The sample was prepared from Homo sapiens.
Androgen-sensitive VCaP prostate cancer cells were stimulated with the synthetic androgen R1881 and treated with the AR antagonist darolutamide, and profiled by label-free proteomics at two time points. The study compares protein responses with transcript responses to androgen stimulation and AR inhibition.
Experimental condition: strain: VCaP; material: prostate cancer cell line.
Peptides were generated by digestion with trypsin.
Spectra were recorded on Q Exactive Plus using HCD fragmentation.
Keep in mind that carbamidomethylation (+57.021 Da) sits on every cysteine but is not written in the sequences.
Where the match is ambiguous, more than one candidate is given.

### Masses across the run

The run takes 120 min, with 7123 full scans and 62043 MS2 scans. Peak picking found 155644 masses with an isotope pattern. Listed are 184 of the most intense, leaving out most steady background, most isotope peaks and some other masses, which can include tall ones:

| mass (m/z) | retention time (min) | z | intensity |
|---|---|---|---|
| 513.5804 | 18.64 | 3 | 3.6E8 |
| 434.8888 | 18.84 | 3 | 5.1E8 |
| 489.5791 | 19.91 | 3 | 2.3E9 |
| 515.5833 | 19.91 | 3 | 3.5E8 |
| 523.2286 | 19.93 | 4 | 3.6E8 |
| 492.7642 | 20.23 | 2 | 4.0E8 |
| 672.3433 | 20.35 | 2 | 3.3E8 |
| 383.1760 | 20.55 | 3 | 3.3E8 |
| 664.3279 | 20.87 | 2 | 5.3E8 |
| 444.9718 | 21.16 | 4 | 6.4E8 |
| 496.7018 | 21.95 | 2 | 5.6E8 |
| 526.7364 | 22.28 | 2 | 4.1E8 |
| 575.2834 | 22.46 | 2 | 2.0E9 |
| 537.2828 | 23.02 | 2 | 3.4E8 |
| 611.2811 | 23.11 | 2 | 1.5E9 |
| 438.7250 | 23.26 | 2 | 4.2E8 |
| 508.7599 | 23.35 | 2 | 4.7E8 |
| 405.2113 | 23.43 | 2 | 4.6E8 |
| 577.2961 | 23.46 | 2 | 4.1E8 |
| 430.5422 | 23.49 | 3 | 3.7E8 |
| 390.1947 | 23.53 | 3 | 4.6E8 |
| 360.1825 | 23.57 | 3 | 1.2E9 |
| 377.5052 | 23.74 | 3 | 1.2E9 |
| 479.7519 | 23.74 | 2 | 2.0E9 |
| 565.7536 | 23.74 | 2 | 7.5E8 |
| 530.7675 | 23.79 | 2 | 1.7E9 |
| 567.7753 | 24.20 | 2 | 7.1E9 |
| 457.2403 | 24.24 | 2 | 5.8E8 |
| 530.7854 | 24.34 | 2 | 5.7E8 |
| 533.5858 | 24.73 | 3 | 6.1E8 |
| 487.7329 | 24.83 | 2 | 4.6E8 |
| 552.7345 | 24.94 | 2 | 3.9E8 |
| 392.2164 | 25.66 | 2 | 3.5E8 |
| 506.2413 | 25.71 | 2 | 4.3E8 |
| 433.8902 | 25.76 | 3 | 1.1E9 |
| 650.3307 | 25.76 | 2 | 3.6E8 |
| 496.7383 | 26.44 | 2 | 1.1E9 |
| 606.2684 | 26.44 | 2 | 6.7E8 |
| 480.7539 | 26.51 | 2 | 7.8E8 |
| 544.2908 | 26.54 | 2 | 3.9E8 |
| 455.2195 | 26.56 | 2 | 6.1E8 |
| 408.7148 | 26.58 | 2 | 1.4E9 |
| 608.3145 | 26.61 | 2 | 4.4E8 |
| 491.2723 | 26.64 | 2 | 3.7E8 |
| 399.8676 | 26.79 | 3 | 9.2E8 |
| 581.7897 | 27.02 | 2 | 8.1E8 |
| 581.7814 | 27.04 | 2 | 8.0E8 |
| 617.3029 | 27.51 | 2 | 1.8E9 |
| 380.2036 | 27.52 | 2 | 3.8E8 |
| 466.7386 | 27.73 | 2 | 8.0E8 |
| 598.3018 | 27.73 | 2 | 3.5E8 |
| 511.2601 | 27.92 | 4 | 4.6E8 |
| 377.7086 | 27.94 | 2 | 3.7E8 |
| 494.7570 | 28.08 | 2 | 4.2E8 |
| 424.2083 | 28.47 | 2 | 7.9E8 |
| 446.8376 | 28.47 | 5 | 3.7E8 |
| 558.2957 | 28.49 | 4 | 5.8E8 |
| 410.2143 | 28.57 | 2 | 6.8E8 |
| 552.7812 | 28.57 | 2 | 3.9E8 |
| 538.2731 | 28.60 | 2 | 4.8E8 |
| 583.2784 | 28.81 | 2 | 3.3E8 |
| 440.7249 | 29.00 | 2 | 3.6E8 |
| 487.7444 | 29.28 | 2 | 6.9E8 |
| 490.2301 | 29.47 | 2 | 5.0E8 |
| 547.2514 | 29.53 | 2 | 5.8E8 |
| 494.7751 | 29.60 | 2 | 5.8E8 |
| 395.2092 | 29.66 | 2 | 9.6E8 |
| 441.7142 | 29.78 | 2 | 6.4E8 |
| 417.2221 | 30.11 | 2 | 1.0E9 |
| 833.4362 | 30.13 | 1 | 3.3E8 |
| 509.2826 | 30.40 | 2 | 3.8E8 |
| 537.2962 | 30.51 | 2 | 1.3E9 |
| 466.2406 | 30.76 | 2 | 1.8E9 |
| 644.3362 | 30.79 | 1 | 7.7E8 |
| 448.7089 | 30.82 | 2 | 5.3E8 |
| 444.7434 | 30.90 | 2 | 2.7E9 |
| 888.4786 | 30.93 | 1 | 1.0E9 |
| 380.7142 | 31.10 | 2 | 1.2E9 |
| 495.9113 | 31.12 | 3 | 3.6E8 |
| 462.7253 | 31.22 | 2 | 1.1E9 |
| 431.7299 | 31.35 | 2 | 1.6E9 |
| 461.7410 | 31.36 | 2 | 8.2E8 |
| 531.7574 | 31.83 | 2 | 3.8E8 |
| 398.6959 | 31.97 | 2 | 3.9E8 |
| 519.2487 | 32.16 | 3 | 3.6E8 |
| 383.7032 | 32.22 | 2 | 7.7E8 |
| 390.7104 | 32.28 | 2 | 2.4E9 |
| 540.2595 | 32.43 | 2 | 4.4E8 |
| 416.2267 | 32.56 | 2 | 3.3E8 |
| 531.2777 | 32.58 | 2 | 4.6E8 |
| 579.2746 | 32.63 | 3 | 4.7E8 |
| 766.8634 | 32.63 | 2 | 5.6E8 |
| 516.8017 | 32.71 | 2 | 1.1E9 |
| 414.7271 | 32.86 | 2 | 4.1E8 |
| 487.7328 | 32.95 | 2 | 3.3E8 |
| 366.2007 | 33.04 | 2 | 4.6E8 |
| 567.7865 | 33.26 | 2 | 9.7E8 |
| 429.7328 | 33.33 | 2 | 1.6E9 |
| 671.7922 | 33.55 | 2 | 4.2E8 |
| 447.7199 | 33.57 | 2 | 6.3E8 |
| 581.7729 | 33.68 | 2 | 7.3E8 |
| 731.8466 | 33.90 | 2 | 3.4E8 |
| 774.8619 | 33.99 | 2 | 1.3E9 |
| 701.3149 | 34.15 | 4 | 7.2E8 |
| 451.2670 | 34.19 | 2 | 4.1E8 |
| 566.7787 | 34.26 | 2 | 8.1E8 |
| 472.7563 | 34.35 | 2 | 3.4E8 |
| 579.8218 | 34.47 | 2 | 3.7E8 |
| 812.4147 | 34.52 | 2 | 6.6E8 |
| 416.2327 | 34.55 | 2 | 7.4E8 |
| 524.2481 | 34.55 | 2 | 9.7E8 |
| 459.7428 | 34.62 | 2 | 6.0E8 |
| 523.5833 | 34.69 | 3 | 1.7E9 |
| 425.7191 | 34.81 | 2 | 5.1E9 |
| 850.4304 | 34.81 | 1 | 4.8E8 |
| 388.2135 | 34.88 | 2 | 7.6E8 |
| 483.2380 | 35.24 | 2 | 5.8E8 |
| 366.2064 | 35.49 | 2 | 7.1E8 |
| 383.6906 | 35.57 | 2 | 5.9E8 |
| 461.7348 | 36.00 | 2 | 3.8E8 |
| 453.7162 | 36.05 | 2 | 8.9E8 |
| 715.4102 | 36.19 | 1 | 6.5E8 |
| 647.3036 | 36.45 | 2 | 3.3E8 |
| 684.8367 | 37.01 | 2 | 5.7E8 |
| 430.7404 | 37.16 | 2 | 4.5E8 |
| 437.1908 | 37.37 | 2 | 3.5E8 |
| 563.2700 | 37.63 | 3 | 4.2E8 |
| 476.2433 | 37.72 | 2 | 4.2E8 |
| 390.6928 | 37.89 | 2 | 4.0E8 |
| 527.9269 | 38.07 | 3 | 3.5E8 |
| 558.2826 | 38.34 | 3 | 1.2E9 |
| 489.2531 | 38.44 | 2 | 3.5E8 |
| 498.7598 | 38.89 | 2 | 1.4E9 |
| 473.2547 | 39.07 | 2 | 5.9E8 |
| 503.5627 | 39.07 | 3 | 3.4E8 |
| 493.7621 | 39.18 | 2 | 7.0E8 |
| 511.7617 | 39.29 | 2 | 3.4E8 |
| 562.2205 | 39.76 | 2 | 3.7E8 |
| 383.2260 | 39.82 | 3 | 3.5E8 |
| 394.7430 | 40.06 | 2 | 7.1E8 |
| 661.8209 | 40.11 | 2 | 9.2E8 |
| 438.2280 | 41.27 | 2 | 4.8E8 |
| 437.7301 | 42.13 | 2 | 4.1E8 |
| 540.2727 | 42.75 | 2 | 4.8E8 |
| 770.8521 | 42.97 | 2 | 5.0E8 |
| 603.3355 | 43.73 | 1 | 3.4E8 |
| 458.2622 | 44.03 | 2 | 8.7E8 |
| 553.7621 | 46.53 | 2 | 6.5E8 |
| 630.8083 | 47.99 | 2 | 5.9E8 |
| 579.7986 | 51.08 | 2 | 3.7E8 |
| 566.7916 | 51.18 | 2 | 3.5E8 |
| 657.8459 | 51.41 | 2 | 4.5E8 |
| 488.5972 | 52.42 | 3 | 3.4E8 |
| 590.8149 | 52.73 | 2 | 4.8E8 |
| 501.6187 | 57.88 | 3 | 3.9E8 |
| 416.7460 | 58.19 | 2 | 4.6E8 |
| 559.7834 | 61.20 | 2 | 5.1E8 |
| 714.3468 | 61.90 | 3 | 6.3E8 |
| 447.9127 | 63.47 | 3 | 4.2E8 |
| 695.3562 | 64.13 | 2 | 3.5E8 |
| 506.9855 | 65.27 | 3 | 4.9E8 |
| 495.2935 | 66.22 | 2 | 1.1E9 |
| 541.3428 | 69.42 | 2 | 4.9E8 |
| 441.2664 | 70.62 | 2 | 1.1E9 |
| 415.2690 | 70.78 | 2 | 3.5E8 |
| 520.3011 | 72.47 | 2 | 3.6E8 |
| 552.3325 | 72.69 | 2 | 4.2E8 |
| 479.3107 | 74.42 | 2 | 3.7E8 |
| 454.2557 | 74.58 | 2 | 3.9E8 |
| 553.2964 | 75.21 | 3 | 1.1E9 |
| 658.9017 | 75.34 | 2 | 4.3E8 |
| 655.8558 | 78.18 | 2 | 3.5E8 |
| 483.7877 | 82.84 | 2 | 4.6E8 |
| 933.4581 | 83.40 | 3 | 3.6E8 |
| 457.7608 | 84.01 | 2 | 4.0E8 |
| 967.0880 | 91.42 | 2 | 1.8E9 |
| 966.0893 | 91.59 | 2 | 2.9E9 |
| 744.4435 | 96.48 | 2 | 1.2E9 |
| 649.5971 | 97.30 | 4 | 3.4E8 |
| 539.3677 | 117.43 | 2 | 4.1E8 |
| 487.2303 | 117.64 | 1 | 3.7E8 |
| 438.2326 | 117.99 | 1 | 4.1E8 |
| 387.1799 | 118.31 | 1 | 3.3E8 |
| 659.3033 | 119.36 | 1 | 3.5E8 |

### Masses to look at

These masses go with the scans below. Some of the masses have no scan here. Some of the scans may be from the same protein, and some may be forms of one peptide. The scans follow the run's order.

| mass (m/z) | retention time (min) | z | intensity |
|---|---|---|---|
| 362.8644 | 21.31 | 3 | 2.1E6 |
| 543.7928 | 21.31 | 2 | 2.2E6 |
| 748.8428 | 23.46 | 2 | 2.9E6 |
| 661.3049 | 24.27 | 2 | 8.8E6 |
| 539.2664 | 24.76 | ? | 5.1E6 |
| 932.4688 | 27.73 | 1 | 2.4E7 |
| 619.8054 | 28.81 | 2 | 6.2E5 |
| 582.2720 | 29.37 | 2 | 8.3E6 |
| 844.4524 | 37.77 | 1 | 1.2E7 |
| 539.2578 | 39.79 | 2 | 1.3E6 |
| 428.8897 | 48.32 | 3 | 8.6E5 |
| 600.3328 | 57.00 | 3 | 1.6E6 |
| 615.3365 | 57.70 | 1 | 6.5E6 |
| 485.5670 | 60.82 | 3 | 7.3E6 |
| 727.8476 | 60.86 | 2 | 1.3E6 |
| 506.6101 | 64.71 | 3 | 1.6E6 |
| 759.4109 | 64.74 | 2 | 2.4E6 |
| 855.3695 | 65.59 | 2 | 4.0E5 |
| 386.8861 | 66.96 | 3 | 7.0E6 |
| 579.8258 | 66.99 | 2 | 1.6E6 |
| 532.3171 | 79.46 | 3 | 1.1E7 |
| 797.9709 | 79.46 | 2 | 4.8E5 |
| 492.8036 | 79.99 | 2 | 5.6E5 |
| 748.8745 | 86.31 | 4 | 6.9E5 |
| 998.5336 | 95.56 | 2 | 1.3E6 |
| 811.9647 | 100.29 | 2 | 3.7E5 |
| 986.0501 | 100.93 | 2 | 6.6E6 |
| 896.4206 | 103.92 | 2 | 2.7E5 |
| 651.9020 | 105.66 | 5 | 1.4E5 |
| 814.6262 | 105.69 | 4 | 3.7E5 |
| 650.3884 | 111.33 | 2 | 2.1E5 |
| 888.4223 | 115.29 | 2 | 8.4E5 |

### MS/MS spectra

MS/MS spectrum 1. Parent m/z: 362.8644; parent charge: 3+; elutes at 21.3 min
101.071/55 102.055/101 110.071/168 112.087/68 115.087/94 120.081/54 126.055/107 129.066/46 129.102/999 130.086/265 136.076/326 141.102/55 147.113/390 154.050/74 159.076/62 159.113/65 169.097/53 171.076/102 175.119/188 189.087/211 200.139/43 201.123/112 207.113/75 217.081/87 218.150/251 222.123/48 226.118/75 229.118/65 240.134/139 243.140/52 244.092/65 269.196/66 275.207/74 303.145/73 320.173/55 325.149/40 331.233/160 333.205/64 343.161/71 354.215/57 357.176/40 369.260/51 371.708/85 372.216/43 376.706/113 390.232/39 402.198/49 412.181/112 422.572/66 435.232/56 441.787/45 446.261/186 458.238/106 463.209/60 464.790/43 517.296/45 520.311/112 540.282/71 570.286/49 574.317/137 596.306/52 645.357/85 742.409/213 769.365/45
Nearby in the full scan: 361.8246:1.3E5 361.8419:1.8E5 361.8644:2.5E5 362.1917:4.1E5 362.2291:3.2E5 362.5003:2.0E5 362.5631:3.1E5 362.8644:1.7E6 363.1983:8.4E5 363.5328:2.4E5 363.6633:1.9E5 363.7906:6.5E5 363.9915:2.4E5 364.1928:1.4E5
Peak identities: 129.102 (y1-H2O), 147.113 (y1), 130.086 (y1-NH3), 218.150 (y2), 742.409 (y8), 189.087 (a2), 446.261 (y4), 331.233 (y3), 574.317 (y6), 201.123 (y2-NH3), 412.181 (int(PAGAD)), 102.055 (immonium E), 217.081 (b2), 645.357 (y7), 371.708 (y8^2+), 226.118 (int(PAG)), 244.092 (int(GAD)), 354.215 (int(KPAG)), 570.286 (b6), 517.296 (y5), 200.139 (y2-H2O), 357.176 (int(GADL))
Rank 1: SEKPAGADLAK - 99%

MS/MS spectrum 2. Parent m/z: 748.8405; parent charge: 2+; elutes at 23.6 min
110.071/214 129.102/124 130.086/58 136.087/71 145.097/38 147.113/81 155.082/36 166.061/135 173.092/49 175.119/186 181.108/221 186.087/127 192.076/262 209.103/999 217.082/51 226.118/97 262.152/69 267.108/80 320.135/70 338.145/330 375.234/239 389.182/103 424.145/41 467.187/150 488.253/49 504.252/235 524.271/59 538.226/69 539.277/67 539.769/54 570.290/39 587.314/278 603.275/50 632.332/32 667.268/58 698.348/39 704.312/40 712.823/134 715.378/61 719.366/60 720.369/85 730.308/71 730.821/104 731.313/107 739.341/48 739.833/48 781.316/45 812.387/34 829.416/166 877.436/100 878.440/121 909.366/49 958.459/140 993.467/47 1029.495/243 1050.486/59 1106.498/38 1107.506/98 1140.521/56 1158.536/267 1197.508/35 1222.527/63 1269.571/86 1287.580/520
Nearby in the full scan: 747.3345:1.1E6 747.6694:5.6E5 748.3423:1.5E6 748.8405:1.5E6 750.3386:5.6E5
Peak identities: 209.103 (b2), 1287.580 (y11), 338.145 (b3), 587.314 (y5), 1158.536 (y10), 1029.495 (y9), 375.234 (y3), 181.108 (a2), 110.071 (immonium H), 175.119 (y1), 829.416 (y7), 467.187 (b4), 958.459 (y8), 712.823 (y12^2+), 226.118 (int(QP)), 1269.571 (y11-H2O), 267.108 (int(HE)), 320.135 (b3-H2O), 262.152 (y2), 538.226 (b5), 715.378 (y6), 667.268 (b6), 1140.521 (y10-H2O), 909.366 (b8), 739.833 (prec-NH3^2+), 739.341 (prec-H2O^2+), 781.316 (b7), 704.312 (y12-NH3^2+), 570.290 (y5-NH3), 698.348 (y6-NH3), 812.387 (y7-NH3)
Rank 1: AHEEAENQPDLSR selected as M+1 - 99%

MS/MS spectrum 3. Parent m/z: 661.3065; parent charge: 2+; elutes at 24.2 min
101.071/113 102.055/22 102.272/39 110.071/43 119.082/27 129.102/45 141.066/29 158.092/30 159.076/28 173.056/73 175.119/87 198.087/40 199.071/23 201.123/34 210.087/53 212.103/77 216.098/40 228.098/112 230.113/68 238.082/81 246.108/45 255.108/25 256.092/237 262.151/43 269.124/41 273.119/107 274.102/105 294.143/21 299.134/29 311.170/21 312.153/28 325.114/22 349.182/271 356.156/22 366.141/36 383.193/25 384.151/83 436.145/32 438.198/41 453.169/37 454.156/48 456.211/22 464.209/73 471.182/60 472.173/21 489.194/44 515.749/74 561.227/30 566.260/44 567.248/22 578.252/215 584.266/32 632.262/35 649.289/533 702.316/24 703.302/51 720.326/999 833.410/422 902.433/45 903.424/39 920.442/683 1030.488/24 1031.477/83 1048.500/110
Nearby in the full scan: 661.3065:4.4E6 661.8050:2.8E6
Peak identities: 720.326 (y7), 920.442 (y9), 649.289 (y6), 833.410 (y8), 349.182 (y3), 256.092 (b3-H2O), 578.252 (y5), 101.071 (immonium Q), 1048.500 (y10), 274.102 (b3), 175.119 (y1), 384.151 (b4-H2O), 1031.477 (y10-NH3), 212.103 (int(TQ-H2O)), 515.749 (y10-H2O^2+), 464.209 (y4), 173.056 (b2), 230.113 (int(TQ)), 471.182 (b5-H2O), 703.302 (y7-NH3), 902.433 (y9-H2O), 246.108 (a3), 489.194 (b5), 262.151 (y2), 198.087 (int(QS-H2O)), 216.098 (int(QS)), 903.424 (y9-NH3), 632.262 (y6-NH3), 201.123 (int(SL)), 584.266 (b6-H2O), 158.092 (y1-NH3), 561.227 (y5-NH3), 141.066 (int(GT-H2O)), 159.076 (int(GT)), 1030.488 (y10-H2O), 702.316 (y7-H2O)
Rank 1: DGTQSLAANDSSR - 99%

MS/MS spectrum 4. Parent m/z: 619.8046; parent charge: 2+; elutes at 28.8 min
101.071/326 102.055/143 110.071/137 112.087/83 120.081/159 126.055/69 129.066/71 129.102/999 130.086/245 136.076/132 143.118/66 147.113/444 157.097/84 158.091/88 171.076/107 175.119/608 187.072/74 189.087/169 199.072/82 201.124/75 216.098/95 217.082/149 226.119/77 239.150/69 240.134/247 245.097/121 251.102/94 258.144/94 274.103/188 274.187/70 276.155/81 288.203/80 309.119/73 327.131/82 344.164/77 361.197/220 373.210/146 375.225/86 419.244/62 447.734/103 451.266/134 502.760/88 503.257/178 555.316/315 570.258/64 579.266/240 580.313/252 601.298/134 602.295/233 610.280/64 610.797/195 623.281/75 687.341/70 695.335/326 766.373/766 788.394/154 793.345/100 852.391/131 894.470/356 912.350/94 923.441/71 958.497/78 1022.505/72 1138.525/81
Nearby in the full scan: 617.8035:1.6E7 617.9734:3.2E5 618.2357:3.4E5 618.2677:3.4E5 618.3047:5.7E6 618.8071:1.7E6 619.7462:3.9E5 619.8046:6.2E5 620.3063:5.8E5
Peak identities: 766.373 (y6), 175.119 (y1), 894.470 (y7), 101.071 (immonium Q), 695.335 (y5), 580.313 (y4), 610.797 (prec-H2O^2+), 503.257 (y8-NH3^2+), 189.087 (a2), 217.082 (b2), 102.055 (a1), 451.266 (y3), 136.076 (immonium Y), 447.734 (y7^2+), 158.091 (y1-NH3), 502.760 (y8-H2O^2+), 112.087 (immonium R-NH3), 199.072 (b2-H2O), 327.131 (b3-H2O), 288.203 (y2)
Rank 1: ESQKADEYLR - 99%

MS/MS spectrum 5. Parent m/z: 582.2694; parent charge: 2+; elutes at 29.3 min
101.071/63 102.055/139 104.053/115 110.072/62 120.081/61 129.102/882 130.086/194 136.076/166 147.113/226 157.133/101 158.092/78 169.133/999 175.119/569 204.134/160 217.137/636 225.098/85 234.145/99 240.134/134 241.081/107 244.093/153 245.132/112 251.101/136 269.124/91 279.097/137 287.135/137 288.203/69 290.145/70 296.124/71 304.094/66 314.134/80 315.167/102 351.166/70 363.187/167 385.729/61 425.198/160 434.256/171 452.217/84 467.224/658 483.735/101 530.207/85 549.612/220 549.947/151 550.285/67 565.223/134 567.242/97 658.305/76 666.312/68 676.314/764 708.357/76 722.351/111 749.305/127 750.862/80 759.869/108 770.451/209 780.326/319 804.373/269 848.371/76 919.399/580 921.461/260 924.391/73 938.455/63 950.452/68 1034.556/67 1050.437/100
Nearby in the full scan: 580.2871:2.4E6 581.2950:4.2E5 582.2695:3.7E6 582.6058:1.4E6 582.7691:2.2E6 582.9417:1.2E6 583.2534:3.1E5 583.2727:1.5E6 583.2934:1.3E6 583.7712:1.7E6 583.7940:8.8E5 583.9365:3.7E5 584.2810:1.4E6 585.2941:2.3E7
Peak identities: 129.102 (y1-H2O), 676.314 (y6), 217.137 (a2), 919.399 (y9), 804.373 (y8), 147.113 (y1), 130.086 (y1-NH3), 363.187 (y3), 244.093 (int(DGA)), 102.055 (immonium E), 104.053 (immonium M), 245.132 (b2), 1050.437 (y10), 530.207 (int(PSESE)), 314.134 (int(PSE)), 658.305 (y6-H2O), 296.124 (int(PSE-H2O)), 304.094 (int(MDG))
Rank 1: LMDGAPSESEK - 99%

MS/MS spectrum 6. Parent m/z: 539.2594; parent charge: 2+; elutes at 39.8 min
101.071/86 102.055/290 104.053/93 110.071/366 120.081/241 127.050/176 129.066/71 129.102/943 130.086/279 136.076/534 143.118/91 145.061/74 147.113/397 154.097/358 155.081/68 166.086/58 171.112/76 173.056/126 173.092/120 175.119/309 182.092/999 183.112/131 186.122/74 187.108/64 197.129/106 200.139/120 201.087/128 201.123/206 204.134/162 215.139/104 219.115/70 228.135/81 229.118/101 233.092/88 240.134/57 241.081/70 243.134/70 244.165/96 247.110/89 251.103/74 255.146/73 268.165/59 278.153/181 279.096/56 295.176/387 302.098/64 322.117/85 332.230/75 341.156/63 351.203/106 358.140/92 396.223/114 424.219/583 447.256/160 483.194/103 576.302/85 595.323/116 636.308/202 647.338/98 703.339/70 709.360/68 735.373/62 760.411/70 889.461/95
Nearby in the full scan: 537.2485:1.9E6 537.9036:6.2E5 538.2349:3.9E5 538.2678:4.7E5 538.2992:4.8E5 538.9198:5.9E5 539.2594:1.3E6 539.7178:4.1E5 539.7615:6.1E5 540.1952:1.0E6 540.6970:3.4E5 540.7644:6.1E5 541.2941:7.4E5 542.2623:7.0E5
Peak identities: 129.102 (y1-H2O), 147.113 (y1), 110.071 (immonium H), 130.086 (y1-NH3), 120.081 (immonium F), 204.134 (y2), 595.323 (y5), 351.203 (y3), 483.194 (b5), 186.122 (y2-H2O), 709.360 (y6), 187.108 (y2-NH3)
Rank 1: SSGHNPFFGK - 99%

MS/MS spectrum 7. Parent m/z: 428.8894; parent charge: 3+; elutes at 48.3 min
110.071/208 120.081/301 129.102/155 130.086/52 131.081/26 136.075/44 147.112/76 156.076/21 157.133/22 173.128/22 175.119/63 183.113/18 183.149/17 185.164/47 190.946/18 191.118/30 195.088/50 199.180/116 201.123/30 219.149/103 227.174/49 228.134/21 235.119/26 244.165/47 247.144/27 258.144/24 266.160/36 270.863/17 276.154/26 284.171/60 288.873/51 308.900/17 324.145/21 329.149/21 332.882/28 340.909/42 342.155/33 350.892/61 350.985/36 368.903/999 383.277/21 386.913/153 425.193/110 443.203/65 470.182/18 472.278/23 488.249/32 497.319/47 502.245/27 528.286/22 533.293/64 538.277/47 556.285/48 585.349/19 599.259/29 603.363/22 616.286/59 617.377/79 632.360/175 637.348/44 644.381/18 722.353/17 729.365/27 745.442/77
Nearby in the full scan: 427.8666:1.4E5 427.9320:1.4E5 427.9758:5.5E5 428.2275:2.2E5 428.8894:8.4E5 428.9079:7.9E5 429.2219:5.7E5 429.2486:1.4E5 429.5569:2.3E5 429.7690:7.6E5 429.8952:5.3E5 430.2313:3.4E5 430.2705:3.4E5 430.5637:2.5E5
Peak identities: 120.081 (immonium F), 110.071 (immonium H), 129.102 (y1-H2O), 425.193 (b4-H2O), 147.112 (y1), 443.203 (b4), 284.171 (y2), 616.286 (y5), 130.086 (y1-NH3), 195.088 (b2), 556.285 (b5), 538.277 (b5-H2O), 266.160 (y2-H2O), 342.155 (b3), 599.259 (y5-NH3), 502.245 (y4), 729.365 (y6), 324.145 (b3-H2O), 470.182 (int(NSMH))
Rank 1: HGFTILNSMHK - 99%

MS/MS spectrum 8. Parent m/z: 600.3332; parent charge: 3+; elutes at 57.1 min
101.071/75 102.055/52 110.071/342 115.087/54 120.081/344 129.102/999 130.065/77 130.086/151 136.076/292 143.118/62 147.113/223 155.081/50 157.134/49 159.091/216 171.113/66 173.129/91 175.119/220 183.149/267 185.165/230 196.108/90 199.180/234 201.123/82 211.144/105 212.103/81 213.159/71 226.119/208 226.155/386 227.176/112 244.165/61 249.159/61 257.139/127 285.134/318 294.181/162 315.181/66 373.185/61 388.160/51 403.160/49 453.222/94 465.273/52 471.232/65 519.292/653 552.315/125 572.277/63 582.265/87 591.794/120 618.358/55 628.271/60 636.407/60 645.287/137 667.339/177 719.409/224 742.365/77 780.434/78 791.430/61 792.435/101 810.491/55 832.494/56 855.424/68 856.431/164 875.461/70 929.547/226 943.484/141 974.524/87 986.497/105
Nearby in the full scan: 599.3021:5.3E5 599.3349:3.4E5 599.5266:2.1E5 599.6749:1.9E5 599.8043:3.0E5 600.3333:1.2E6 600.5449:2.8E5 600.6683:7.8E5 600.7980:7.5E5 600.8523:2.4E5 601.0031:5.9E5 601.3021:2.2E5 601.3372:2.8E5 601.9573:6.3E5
Peak identities: 129.102 (y1-H2O), 519.292 (y4), 120.081 (immonium F), 929.547 (y8), 719.409 (y6), 147.113 (y1), 159.091 (immonium W), 226.119 (b2-NH3), 294.181 (y2), 130.086 (y1-NH3), 645.287 (b5), 742.365 (b6), 101.071 (immonium Q), 373.185 (int(PQF)), 628.271 (b5-NH3), 636.407 (int(PKPITV)), 832.494 (y7), 618.358 (y5), 465.273 (y8^2+), 102.055 (immonium E), 388.160 (int(NSW)), 403.160 (int(SWE))
Rank 1: KNSWEPKPITVPQFK - 99%

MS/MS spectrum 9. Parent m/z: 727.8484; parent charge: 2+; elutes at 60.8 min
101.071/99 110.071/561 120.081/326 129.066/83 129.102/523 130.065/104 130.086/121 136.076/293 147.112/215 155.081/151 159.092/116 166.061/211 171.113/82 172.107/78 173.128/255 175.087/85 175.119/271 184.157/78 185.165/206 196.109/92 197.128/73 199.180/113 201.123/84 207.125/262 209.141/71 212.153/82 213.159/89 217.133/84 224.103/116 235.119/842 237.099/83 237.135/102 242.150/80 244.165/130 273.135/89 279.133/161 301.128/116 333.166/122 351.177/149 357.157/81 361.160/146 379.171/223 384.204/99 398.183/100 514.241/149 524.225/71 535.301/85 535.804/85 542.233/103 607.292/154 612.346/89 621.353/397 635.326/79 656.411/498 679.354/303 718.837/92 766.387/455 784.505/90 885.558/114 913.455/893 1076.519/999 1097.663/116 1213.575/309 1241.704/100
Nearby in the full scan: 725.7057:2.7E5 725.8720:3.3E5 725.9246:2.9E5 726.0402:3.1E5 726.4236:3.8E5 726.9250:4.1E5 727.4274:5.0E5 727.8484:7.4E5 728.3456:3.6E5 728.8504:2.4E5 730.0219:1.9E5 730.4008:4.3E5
Peak identities: 1076.519 (y8), 913.455 (y7), 235.119 (int(PH)), 110.071 (immonium H), 766.387 (y6), 120.081 (immonium F), 1213.575 (y9), 679.354 (y5), 136.076 (immonium Y), 207.125 (int(PH-CO)), 379.171 (b4), 279.133 (y2), 607.292 (y9^2+), 351.177 (a4), 514.241 (a5), 361.160 (b4-H2O), 224.103 (b3-H2O), 301.128 (int(HY)), 542.233 (b5), 398.183 (int(PHY)), 718.837 (prec-H2O^2+), 273.135 (int(HY-CO)), 524.225 (b5-H2O)
Rank 1: GSPHYFSPFRPY - 99%

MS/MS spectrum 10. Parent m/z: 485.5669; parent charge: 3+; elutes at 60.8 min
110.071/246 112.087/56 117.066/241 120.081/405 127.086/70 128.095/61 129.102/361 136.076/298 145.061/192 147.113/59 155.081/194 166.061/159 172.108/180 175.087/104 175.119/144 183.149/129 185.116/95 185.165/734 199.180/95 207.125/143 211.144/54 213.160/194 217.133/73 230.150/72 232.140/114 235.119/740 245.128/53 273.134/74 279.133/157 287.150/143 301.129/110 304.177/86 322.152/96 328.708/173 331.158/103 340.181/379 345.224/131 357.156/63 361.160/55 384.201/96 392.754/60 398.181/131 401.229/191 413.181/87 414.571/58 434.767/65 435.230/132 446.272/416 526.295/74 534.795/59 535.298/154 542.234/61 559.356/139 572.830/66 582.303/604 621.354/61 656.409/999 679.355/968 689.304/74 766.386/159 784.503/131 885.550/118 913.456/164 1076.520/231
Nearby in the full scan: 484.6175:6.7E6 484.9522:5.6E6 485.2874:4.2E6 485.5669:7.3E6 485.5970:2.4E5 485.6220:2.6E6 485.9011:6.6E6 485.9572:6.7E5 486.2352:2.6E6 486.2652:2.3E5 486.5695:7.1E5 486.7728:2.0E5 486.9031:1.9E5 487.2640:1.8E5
The same neutral mass as scan 9, at another charge and at about the same time. Recurring here: that scan's b5, y2, y5, y6, y7 and y8.
Peak identities: 679.355 (y5), 582.303 (y4), 120.081 (immonium F), 340.181 (y5^2+), 136.076 (immonium Y), 110.071 (immonium H), 117.066 (a2), 1076.520 (y8), 145.061 (b2), 401.229 (int(PFR)), 913.456 (y7), 766.386 (y6), 279.133 (y2), 435.230 (y3), 398.181 (int(PHY)), 322.152 (int(SPH)), 689.304 (b6), 542.234 (b5), 112.087 (immonium R-NH3), 361.160 (b4-H2O)
Rank 1: GSPHYFSPFRPY - 99%

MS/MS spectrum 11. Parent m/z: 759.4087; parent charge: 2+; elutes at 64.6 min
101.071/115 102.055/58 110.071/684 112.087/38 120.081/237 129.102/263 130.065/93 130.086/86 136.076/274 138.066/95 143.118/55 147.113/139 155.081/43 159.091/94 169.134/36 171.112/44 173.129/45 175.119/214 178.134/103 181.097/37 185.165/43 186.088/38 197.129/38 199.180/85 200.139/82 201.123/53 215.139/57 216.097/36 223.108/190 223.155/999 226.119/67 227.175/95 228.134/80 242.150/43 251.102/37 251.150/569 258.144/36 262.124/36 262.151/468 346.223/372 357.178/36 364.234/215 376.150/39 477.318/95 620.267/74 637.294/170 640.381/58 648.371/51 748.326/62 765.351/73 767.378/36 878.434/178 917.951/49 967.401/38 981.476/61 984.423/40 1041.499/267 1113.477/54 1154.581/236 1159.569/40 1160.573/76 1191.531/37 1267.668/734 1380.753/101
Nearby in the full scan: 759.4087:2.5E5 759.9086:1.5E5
Peak identities: 223.155 (a2), 1267.668 (y10), 110.071 (immonium H), 251.150 (b2), 262.151 (y2), 346.223 (b3-H2O), 136.076 (immonium Y), 1041.499 (y8), 1154.581 (y9), 364.234 (b3), 175.119 (y1), 878.434 (y7), 637.294 (y5), 101.071 (immonium Q), 1380.753 (y11), 227.175 (int(IL)), 477.318 (b4), 199.180 (int(IL-CO)), 620.267 (y5-NH3), 765.351 (y6), 226.119 (int(QP)), 748.326 (y6-NH3), 640.381 (b5), 242.150 (int(LQ)), 376.150 (int(PYD)), 112.087 (immonium R-NH3)
Rank 1: HILLYLQPYDSR - 99%

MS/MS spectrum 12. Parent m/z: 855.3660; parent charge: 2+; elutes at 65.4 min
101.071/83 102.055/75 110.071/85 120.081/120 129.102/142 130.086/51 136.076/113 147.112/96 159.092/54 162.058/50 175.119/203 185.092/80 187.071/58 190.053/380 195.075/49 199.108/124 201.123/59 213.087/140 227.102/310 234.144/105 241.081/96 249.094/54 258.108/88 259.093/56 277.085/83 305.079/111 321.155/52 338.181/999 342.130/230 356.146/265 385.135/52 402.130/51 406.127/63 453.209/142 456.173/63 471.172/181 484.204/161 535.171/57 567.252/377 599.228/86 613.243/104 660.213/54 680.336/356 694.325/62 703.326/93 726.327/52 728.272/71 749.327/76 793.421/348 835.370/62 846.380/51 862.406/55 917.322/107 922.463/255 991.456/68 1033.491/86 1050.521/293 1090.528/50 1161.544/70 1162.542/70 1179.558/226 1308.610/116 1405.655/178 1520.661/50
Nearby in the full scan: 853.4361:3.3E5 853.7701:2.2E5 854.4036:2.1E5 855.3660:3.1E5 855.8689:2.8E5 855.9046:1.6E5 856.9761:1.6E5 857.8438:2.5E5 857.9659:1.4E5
Peak identities: 338.181 (y2), 190.053 (b1), 567.252 (y4), 680.336 (y5), 793.421 (y6), 227.102 (int(PE)), 1050.521 (y8), 356.146 (int(PEE)), 922.463 (y7), 342.130 (int(DPE)), 1179.558 (y9), 175.119 (y1), 471.172 (int(DPEE)), 1405.655 (y11), 484.204 (int(PEEQ)), 453.209 (y3), 213.087 (int(DP)), 199.108 (int(PE-CO)), 1308.610 (y10), 136.076 (immonium Y), 305.079 (b2), 917.322 (b7), 613.243 (int(PEEQE)), 241.081 (b2-CH4SO), 703.326 (y11^2+), 258.108 (int(EQ)), 1033.491 (y8-NH3), 277.085 (a2), 101.071 (immonium Q), 185.092 (int(DP-CO)), 102.055 (immonium E), 1162.542 (y9-NH3), 1161.544 (y9-H2O), 694.325 (y11-H2O^2+), 259.093 (int(EE)), 660.213 (b5), 321.155 (y2-NH3), 726.327 (int(PEEQEL)), 402.130 (b3), 162.058 (a1)
Rank 1: (+42.01)-M(+15.99)DPEEQELLNDYR - 90%

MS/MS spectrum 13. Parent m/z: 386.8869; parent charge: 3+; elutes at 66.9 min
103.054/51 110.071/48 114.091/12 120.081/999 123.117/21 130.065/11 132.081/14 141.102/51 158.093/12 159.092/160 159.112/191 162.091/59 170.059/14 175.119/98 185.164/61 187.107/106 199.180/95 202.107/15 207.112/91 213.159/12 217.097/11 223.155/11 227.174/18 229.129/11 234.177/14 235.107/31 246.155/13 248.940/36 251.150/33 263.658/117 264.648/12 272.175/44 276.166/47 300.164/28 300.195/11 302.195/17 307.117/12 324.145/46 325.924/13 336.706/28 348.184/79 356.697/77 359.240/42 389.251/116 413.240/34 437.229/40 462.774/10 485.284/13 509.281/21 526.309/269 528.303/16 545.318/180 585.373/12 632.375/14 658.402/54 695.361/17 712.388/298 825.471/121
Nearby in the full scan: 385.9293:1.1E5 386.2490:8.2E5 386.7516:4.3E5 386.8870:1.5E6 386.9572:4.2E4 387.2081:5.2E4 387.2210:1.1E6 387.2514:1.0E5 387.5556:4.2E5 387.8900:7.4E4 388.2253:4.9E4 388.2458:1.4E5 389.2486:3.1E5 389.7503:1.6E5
Peak identities: 120.081 (immonium F), 712.388 (y5), 526.309 (y4), 159.112 (int(SV-CO)), 159.092 (immonium W), 825.471 (y6), 263.658 (y4^2+), 389.251 (y3), 187.107 (int(SV)), 175.119 (y1), 207.112 (a2), 348.184 (y5-NH3^2+), 356.697 (y5^2+), 185.164 (int(VI-CO)), 110.071 (immonium H), 276.166 (y2), 324.145 (int(WH)), 437.229 (int(IWH)), 413.240 (y6^2+), 251.150 (int(HL)), 235.107 (b2), 509.281 (y4-NH3), 695.361 (y5-NH3), 213.159 (int(VI)), 158.093 (y1-NH3), 223.155 (int(HL-CO)), 217.097 (b2-H2O), 462.774 (y7^2+)
Rank 1: FSVIWHLTR - 99%

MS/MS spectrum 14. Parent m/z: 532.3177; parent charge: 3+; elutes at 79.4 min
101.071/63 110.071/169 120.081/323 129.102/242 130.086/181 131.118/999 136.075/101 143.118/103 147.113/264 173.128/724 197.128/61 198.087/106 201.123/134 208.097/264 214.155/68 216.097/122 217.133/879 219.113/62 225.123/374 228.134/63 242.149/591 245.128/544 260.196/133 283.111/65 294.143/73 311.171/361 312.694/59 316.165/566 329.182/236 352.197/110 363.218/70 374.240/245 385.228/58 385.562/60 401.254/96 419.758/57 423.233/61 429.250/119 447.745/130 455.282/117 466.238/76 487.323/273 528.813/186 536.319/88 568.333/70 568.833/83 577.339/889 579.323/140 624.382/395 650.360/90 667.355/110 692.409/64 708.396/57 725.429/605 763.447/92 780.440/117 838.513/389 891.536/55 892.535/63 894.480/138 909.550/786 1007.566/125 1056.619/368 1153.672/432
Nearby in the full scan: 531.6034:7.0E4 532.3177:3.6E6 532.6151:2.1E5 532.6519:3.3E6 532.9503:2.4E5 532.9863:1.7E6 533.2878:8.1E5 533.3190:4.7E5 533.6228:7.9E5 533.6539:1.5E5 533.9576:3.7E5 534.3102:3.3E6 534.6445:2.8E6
Peak identities: 577.339 (y10^2+), 217.133 (int(PF-CO)), 909.550 (y8), 173.128 (int(SL-CO)), 725.429 (y6), 242.149 (b2), 316.165 (int(PFA)), 245.128 (int(PF)), 1153.672 (y10), 624.382 (y5), 838.513 (y7), 225.123 (b2-NH3), 1056.619 (y9), 311.171 (b3-H2O), 120.081 (immonium F), 487.323 (y4), 147.113 (y1), 374.240 (y3), 129.102 (y1-H2O), 329.182 (b3), 528.813 (y9^2+), 130.086 (y1-NH3), 110.071 (immonium H), 201.123 (int(SL)), 260.196 (y2), 216.097 (int(QS)), 429.250 (int(LPFA)), 455.282 (y8^2+), 667.355 (int(PFALTH)), 352.197 (int(LTH)), 198.087 (int(QS-H2O)), 568.833 (y10-H2O^2+ isotope), 466.238 (int(THLN)), 363.218 (y6^2+), 568.333 (y10-H2O^2+), 214.155 (a2), 892.535 (y8-H2O isotope), 228.134 (int(LN)), 101.071 (immonium Q), 219.113 (int(FA)), 423.233 (int(ALTH)), 312.694 (y5^2+), 708.396 (y6-NH3), 419.758 (y7^2+), 891.536 (y8-H2O)
Rank 1: LQSLPFALTHLNLK - 99%

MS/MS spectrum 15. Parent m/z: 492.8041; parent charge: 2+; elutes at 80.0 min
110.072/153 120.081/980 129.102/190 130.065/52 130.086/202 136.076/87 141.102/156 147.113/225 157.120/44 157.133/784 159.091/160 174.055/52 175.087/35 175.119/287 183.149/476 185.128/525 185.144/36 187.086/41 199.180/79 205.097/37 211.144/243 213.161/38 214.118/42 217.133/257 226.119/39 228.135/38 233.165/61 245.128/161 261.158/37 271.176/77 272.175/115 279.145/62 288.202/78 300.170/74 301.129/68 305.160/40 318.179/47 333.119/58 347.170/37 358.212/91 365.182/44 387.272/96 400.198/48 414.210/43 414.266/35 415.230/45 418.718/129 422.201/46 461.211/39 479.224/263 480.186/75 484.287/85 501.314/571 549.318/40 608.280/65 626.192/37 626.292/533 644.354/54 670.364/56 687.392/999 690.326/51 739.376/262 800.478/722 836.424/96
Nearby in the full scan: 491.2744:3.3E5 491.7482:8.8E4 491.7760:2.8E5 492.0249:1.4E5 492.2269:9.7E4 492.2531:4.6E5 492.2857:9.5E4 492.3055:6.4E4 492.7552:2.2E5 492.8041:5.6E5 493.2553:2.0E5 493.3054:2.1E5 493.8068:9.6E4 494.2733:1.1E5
Peak identities: 687.392 (y5), 157.133 (a2), 800.478 (y6), 501.314 (y4), 185.128 (b2), 175.119 (y1), 159.091 (immonium W), 272.175 (int(LW-CO)), 387.272 (y3), 484.287 (b4), 288.202 (y2), 271.176 (y2-NH3), 300.170 (int(LW)), 301.129 (int(WN)), 670.364 (y5-NH3), 400.198 (int(WNV)), 414.210 (int(LWN)), 214.118 (int(NV)), 213.161 (int(VL))
Rank 1: ALLWNVLR - 99%

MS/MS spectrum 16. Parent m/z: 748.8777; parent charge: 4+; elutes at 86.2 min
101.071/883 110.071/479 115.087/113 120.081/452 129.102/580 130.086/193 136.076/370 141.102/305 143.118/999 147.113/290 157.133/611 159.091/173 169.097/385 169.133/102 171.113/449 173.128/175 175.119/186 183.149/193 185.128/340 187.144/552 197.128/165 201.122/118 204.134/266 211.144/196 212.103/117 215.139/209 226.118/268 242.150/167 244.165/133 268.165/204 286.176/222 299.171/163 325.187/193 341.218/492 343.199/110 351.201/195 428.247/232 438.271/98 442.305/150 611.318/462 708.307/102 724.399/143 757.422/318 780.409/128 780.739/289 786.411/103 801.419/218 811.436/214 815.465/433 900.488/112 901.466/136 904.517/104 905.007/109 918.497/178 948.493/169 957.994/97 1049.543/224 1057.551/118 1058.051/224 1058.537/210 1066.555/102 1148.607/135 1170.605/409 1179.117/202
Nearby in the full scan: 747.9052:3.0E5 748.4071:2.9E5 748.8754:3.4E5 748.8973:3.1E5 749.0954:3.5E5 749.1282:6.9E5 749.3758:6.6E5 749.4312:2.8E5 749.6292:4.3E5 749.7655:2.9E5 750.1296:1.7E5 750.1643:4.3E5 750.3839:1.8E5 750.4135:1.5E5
Peak identities: 143.118 (a2), 101.071 (immonium Q), 129.102 (y1-H2O), 110.071 (immonium H), 611.318 (y5), 120.081 (immonium F), 171.113 (b2), 136.076 (immonium Y), 147.113 (y1), 204.134 (y2), 1049.543 (y9), 811.436 (y7), 351.201 (y3), 130.086 (y1-NH3), 159.091 (immonium W), 948.493 (y8), 299.171 (b3), 724.399 (y6), 1148.607 (y10)
Rank 1: GLQPAYGYGM(+15.99)HPAWVSLVTHSLPYFGK - 90%

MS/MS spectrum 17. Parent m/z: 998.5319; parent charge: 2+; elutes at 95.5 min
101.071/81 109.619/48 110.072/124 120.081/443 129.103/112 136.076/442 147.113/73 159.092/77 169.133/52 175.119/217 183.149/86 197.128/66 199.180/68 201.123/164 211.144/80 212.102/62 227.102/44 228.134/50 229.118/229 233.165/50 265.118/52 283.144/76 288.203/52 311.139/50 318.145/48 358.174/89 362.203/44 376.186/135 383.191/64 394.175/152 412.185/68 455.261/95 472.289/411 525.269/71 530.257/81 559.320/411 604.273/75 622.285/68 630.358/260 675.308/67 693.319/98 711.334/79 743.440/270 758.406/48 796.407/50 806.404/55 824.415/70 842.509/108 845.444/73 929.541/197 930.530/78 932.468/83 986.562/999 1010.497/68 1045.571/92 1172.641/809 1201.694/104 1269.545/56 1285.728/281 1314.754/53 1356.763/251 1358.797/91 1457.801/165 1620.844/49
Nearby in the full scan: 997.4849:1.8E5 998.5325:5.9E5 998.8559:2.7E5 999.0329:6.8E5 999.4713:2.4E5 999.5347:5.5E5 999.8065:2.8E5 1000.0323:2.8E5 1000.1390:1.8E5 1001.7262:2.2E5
Peak identities: 986.562 (y10), 1172.641 (y11), 120.081 (immonium F), 136.076 (immonium Y), 559.320 (y5), 472.289 (y4), 1285.728 (y12), 743.440 (y7), 630.358 (y6), 1356.763 (y13), 229.118 (b2), 175.119 (y1), 929.541 (y9), 1457.801 (y14), 201.123 (a2), 394.175 (int(FYT-H2O)), 376.186 (b3), 842.509 (y8), 693.319 (b6-H2O), 455.261 (y4-NH3), 358.174 (b3-H2O), 711.334 (b6), 159.092 (immonium W), 283.144 (int(FY-CO)), 824.415 (b7), 622.285 (b5-H2O), 412.185 (int(FYT)), 1010.497 (b8), 806.404 (b7-H2O), 265.118 (int(YT)), 288.203 (y2), 311.139 (int(FY))
Rank 1: EVFYTALWGSVLASPSIR - 99%

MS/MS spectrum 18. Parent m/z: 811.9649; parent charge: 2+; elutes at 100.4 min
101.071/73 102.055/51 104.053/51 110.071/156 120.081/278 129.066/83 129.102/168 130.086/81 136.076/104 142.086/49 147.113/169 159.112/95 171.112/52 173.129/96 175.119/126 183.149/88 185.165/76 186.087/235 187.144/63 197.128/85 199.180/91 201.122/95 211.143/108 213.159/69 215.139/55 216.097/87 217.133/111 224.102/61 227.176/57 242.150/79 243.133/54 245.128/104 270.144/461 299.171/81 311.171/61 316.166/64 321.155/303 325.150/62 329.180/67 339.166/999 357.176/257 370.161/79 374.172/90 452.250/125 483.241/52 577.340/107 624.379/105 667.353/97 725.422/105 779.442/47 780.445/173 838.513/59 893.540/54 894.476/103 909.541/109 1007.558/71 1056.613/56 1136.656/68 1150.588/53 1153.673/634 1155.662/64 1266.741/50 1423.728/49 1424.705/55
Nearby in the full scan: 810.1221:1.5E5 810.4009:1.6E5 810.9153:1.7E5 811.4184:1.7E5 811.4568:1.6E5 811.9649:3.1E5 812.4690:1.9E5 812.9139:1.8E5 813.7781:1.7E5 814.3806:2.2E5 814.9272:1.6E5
Relative to scan 14, this peptide measures about 27.98 Da heavier. The peaks in common include that scan's y1, y5, y6, y7, y8, y9, y10 and y10^2+. Shifted by that mass: that scan's b3 to 357.176.
Peak identities: 339.166 (b3-H2O), 1153.673 (y10), 270.144 (b2), 120.081 (immonium F), 357.176 (b3), 147.113 (y1), 129.102 (y1-H2O), 110.071 (immonium H), 452.250 (b4-H2O), 217.133 (int(PF-CO)), 909.541 (y8), 211.143 (int(LP)), 577.340 (y10^2+), 624.379 (y5), 725.422 (y6), 245.128 (int(PF)), 667.353 (int(PFALTH)), 173.129 (int(SL-CO)), 201.122 (int(SL)), 183.149 (int(LP-CO)), 216.097 (int(QS)), 197.128 (int(LT-H2O)), 130.086 (y1-NH3), 242.150 (a2), 101.071 (immonium Q), 1136.656 (y10-NH3), 329.180 (a3), 316.166 (int(PFA)), 187.144 (int(LT-CO)), 838.513 (y7), 1056.613 (y9), 215.139 (int(LT)), 1266.741 (y11), 142.086 (b1)
Rank 1: (+27.99)-LQSLPFALTHLNLK - 85%

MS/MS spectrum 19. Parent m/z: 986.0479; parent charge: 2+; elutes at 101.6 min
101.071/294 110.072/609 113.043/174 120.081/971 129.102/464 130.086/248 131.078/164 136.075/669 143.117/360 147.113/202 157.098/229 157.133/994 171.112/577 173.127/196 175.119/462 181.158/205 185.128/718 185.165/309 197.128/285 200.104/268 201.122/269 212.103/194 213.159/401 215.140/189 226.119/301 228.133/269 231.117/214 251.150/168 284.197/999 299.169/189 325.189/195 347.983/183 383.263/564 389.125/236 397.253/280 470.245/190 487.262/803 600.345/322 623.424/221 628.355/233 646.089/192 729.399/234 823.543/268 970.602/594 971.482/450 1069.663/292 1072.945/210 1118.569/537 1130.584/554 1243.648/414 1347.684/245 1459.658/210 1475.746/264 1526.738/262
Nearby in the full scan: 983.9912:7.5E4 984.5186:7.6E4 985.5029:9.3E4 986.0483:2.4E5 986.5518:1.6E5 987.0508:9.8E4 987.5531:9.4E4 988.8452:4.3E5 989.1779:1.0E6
Peak identities: 157.133 (a2), 120.081 (immonium F), 185.128 (b2), 110.072 (immonium H), 970.602 (y8), 129.102 (y1-H2O), 1069.663 (y9), 397.253 (y3), 823.543 (y7), 130.086 (y1-NH3), 623.424 (y5), 147.113 (y1)
Rank 1: AIESGDTDLVFTVLLHLK - 90%
Looks chimeric with: AVIVIQDIFGWQLPNTR/2 at m/z 985.55, with 171.112 (b2), 175.119 (y1), 284.197 (b3), 383.263 (b4), 487.262 (y4), 600.345 (y5), 1118.569 (y9)

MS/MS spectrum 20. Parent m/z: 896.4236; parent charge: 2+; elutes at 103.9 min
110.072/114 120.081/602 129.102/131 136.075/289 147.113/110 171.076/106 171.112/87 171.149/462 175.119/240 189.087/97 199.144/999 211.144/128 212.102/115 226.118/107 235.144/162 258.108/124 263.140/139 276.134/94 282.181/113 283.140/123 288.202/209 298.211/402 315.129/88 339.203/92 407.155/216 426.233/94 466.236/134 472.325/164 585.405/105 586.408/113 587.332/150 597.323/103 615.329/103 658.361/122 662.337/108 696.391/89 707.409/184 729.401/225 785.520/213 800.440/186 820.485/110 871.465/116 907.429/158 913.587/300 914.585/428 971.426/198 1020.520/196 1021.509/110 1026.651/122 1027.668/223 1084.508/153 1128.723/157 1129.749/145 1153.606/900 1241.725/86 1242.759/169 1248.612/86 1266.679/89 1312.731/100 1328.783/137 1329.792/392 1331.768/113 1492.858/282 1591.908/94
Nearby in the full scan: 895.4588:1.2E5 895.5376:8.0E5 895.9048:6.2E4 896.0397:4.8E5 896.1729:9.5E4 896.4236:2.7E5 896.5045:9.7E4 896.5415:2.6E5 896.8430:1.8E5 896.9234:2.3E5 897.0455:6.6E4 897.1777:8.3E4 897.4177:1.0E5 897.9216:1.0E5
Peak identities: 120.081 (immonium F), 971.426 (y8), 1020.520 (y9-CH4SO), 907.429 (y8-CH4SO), 1084.508 (y9), 466.236 (y4), 129.102 (y1-H2O), 258.108 (b3-H2O), 147.113 (y1), 171.076 (b2-H2O), 189.087 (b2), 315.129 (b4-H2O)
Rank 1: STSGFDIINM(+15.99)LMGFDK - 55%; STSGFDIINMLM(+15.99)GFDK - 35%
Positional isomers that this scan does not fully resolve.
Looks chimeric with: VVVYSNTIQSIIAIIR/2 at m/z 895.04, with 175.119 (y1), 199.144 (b2), 288.202 (y2), 298.211 (b3), 472.325 (y4), 585.405 (y5), 785.520 (y7), 913.587 (y8), 1328.783 (y12)

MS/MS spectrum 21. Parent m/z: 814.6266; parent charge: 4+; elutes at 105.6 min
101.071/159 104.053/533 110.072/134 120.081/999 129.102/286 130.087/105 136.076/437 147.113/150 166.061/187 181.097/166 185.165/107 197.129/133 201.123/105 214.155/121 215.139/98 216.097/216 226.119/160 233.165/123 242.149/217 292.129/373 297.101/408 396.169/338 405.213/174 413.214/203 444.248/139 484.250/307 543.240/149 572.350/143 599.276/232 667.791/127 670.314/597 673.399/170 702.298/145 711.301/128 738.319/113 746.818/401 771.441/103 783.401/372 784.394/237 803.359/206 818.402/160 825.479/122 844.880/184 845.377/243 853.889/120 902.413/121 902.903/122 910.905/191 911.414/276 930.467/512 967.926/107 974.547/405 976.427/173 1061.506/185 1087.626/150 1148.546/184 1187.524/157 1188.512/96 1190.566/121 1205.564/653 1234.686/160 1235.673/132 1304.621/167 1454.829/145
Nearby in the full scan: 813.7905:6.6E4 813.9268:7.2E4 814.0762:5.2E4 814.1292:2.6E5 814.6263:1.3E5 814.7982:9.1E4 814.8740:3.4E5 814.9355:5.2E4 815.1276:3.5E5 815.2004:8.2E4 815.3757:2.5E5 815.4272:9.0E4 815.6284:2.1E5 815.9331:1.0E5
Peak identities: 120.081 (immonium F), 1205.564 (y11), 670.314 (y6), 104.053 (immonium M), 930.467 (y8), 746.818 (b13^2+), 292.129 (int(SGF)), 783.401 (y7), 484.250 (y4), 129.102 (y1-H2O), 911.414 (b16^2+ isotope), 845.377 (b15-NH3^2+), 599.276 (y5), 216.097 (int(QS)), 803.359 (b14^2+), 413.214 (y3), 910.905 (b16^2+), 1061.506 (y9), 844.880 (b15-H2O^2+), 1148.546 (y10), 976.427 (b17^2+), 1304.621 (y12), 226.119 (b2-H2O), 101.071 (immonium Q), 147.113 (y1), 702.298 (b12-H2O^2+), 110.072 (immonium H), 197.129 (int(LT-H2O)), 711.301 (b12^2+), 667.791 (b11^2+), 853.889 (b15^2+), 967.926 (b17-NH3^2+), 130.087 (y1-NH3), 215.139 (int(LT))
Rank 1: DKEEEHQSGFFSALTNMVGSMFIADAHEK - 99%

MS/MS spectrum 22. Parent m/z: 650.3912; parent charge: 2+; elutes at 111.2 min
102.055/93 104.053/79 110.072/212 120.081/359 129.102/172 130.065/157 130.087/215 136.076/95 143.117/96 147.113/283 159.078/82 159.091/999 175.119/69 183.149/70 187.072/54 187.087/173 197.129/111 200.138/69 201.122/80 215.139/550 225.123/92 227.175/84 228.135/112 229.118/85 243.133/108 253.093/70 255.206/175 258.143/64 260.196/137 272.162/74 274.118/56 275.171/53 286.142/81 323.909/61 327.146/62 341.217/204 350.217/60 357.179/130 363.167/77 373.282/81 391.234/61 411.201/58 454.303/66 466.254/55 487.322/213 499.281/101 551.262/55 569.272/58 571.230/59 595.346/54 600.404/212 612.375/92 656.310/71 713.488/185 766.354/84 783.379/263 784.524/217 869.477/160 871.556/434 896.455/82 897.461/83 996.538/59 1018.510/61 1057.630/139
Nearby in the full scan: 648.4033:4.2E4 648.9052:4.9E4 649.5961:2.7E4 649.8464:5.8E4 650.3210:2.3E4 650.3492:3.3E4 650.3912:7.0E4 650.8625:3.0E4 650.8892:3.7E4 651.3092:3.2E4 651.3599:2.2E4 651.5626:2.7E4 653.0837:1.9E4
Peak identities: 159.091 (immonium W), 215.139 (a2), 871.556 (y8), 147.113 (y1), 784.524 (y7), 130.087 (y1-NH3), 487.322 (y4), 600.404 (y5), 341.217 (int(LIN)), 713.488 (y6), 129.102 (y1-H2O), 1057.630 (y9), 260.196 (y2), 228.135 (int(IN)), 243.133 (b2), 102.055 (a1), 225.123 (b2-H2O), 227.175 (int(LI)), 373.282 (y3), 272.162 (int(SAL)), 200.138 (int(IN-CO)), 454.303 (int(LINL)), 411.201 (b3-H2O), 569.272 (b5-H2O), 274.118 (int(WS))
Rank 1: ELWSALINLLK - 99%
Looks chimeric with: VIHDNFGIVEGLMTTVHAITATQK/4 at m/z 649.60, with 275.171 (y2), 350.217 (b3), 783.379 (b7), 869.477 (y8), 896.455 (b8)

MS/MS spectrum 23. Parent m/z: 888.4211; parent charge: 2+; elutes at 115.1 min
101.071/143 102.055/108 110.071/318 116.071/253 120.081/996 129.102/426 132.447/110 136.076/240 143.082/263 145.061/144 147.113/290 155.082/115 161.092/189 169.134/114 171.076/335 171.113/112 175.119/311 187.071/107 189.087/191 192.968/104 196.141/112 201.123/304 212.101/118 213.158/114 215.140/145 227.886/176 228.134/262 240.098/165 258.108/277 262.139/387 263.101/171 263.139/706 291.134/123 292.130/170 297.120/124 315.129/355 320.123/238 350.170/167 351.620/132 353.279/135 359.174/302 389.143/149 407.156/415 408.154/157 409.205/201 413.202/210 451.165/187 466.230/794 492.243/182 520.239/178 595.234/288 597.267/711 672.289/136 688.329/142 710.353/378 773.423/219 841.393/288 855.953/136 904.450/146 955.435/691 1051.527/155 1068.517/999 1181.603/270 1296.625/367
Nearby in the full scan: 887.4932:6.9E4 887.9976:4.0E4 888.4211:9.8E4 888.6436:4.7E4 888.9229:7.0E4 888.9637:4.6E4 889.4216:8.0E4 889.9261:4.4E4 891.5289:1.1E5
Peak identities: 1068.517 (y9), 120.081 (immonium F), 466.230 (y4), 597.267 (y5), 955.435 (y8), 129.102 (y1-H2O), 407.156 (int(SGFD)), 262.139 (y2), 710.353 (y6), 1296.625 (y11), 315.129 (b4-H2O), 171.076 (b2-H2O), 359.174 (int(INM)), 147.113 (y1), 841.393 (y7), 595.234 (b6), 258.108 (b3-H2O), 1181.603 (y10), 228.134 (int(IN)), 320.123 (int(GFD)), 409.205 (y3), 189.087 (b2), 161.092 (a2), 451.165 (int(MGFD)), 263.101 (int(FD)), 292.130 (int(SGF)), 145.061 (int(SG))
Rank 1: STSGFDIINMLMGFDK - 99%

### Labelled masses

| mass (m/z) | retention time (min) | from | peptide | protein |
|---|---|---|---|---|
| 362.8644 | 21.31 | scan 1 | SEKPAGADLAK | ELOA |
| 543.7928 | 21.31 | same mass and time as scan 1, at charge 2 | SEKPAGADLAK | ELOA |
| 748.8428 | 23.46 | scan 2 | AHEEAENQPDLSR selected as M+1 | DOP1B |
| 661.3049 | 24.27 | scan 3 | DGTQSLAANDSSR | DOP1B |
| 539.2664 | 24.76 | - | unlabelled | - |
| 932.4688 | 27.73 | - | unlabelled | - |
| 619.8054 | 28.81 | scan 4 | ESQKADEYLR | VPS16 |
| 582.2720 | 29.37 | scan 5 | LMDGAPSESEK | SMYD3 |
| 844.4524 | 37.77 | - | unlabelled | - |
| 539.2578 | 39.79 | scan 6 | SSGHNPFFGK | DOP1B |
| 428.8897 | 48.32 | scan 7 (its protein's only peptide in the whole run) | HGFTILNSMHK | TBX2 (rests on one peptide) |
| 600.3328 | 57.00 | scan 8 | KNSWEPKPITVPQFK | DOP1B |
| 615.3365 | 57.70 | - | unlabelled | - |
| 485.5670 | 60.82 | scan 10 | GSPHYFSPFRPY | SRSF9 |
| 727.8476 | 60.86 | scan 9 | GSPHYFSPFRPY | SRSF9 |
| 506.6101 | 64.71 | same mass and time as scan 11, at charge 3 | HILLYLQPYDSR | DOP1B |
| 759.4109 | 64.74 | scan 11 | HILLYLQPYDSR | DOP1B |
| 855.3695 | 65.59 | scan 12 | (+42.01)-M(+15.99)DPEEQELLNDYR | DOP1B |
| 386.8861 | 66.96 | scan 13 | FSVIWHLTR | DOP1B |
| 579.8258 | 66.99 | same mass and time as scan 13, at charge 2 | FSVIWHLTR | DOP1B |
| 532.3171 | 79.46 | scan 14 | LQSLPFALTHLNLK | SCRIB |
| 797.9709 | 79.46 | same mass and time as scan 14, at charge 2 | LQSLPFALTHLNLK | SCRIB |
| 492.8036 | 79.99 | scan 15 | ALLWNVLR | DOP1B |
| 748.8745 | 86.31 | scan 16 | GLQPAYGYGM(+15.99)HPAWVSLVTHSLPYFGK | DOP1B |
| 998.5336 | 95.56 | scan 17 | EVFYTALWGSVLASPSIR | DOP1B |
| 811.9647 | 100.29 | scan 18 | (+27.99)-LQSLPFALTHLNLK | SCRIB |
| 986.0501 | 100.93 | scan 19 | AIESGDTDLVFTVLLHLK | VPS16 |
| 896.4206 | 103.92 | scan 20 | STSGFDIINM(+15.99)LMGFDK (site uncertain) | ARMH3 |
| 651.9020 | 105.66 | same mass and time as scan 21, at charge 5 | DKEEEHQSGFFSALTNMVGSMFIADAHEK | ARMH3 |
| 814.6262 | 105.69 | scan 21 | DKEEEHQSGFFSALTNMVGSMFIADAHEK | ARMH3 |
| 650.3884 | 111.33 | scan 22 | ELWSALINLLK | ARMH3 |
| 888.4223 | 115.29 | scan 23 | STSGFDIINMLMGFDK | ARMH3 |

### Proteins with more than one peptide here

- Scans 2, 3, 6, 8, 11, 12, 13, 15, 16 and 17: 10 peptides of Protein DOP1B (DOP1B, Q9Y3R5). These scans cover residues 1-13, 179-196, 666-693, 840-849, 935-943, 1227-1238, 1458-1470, 1506-1532 and 1632-1639 of its 2298 residues.
- Scans 4 and 19: 2 peptides of Vacuolar protein sorting-associated protein 16 homolog (VPS16, Q9H269). These scans cover residues 359-368 and 565-582 of its 839 residues.
- Scans 20, 21, 22 and 23: 3 peptides of Armadillo-like helical domain-containing protein 3 (ARMH3, Q5T2E6). These scans cover residues 117-132, 261-289 and 495-505 of its 689 residues.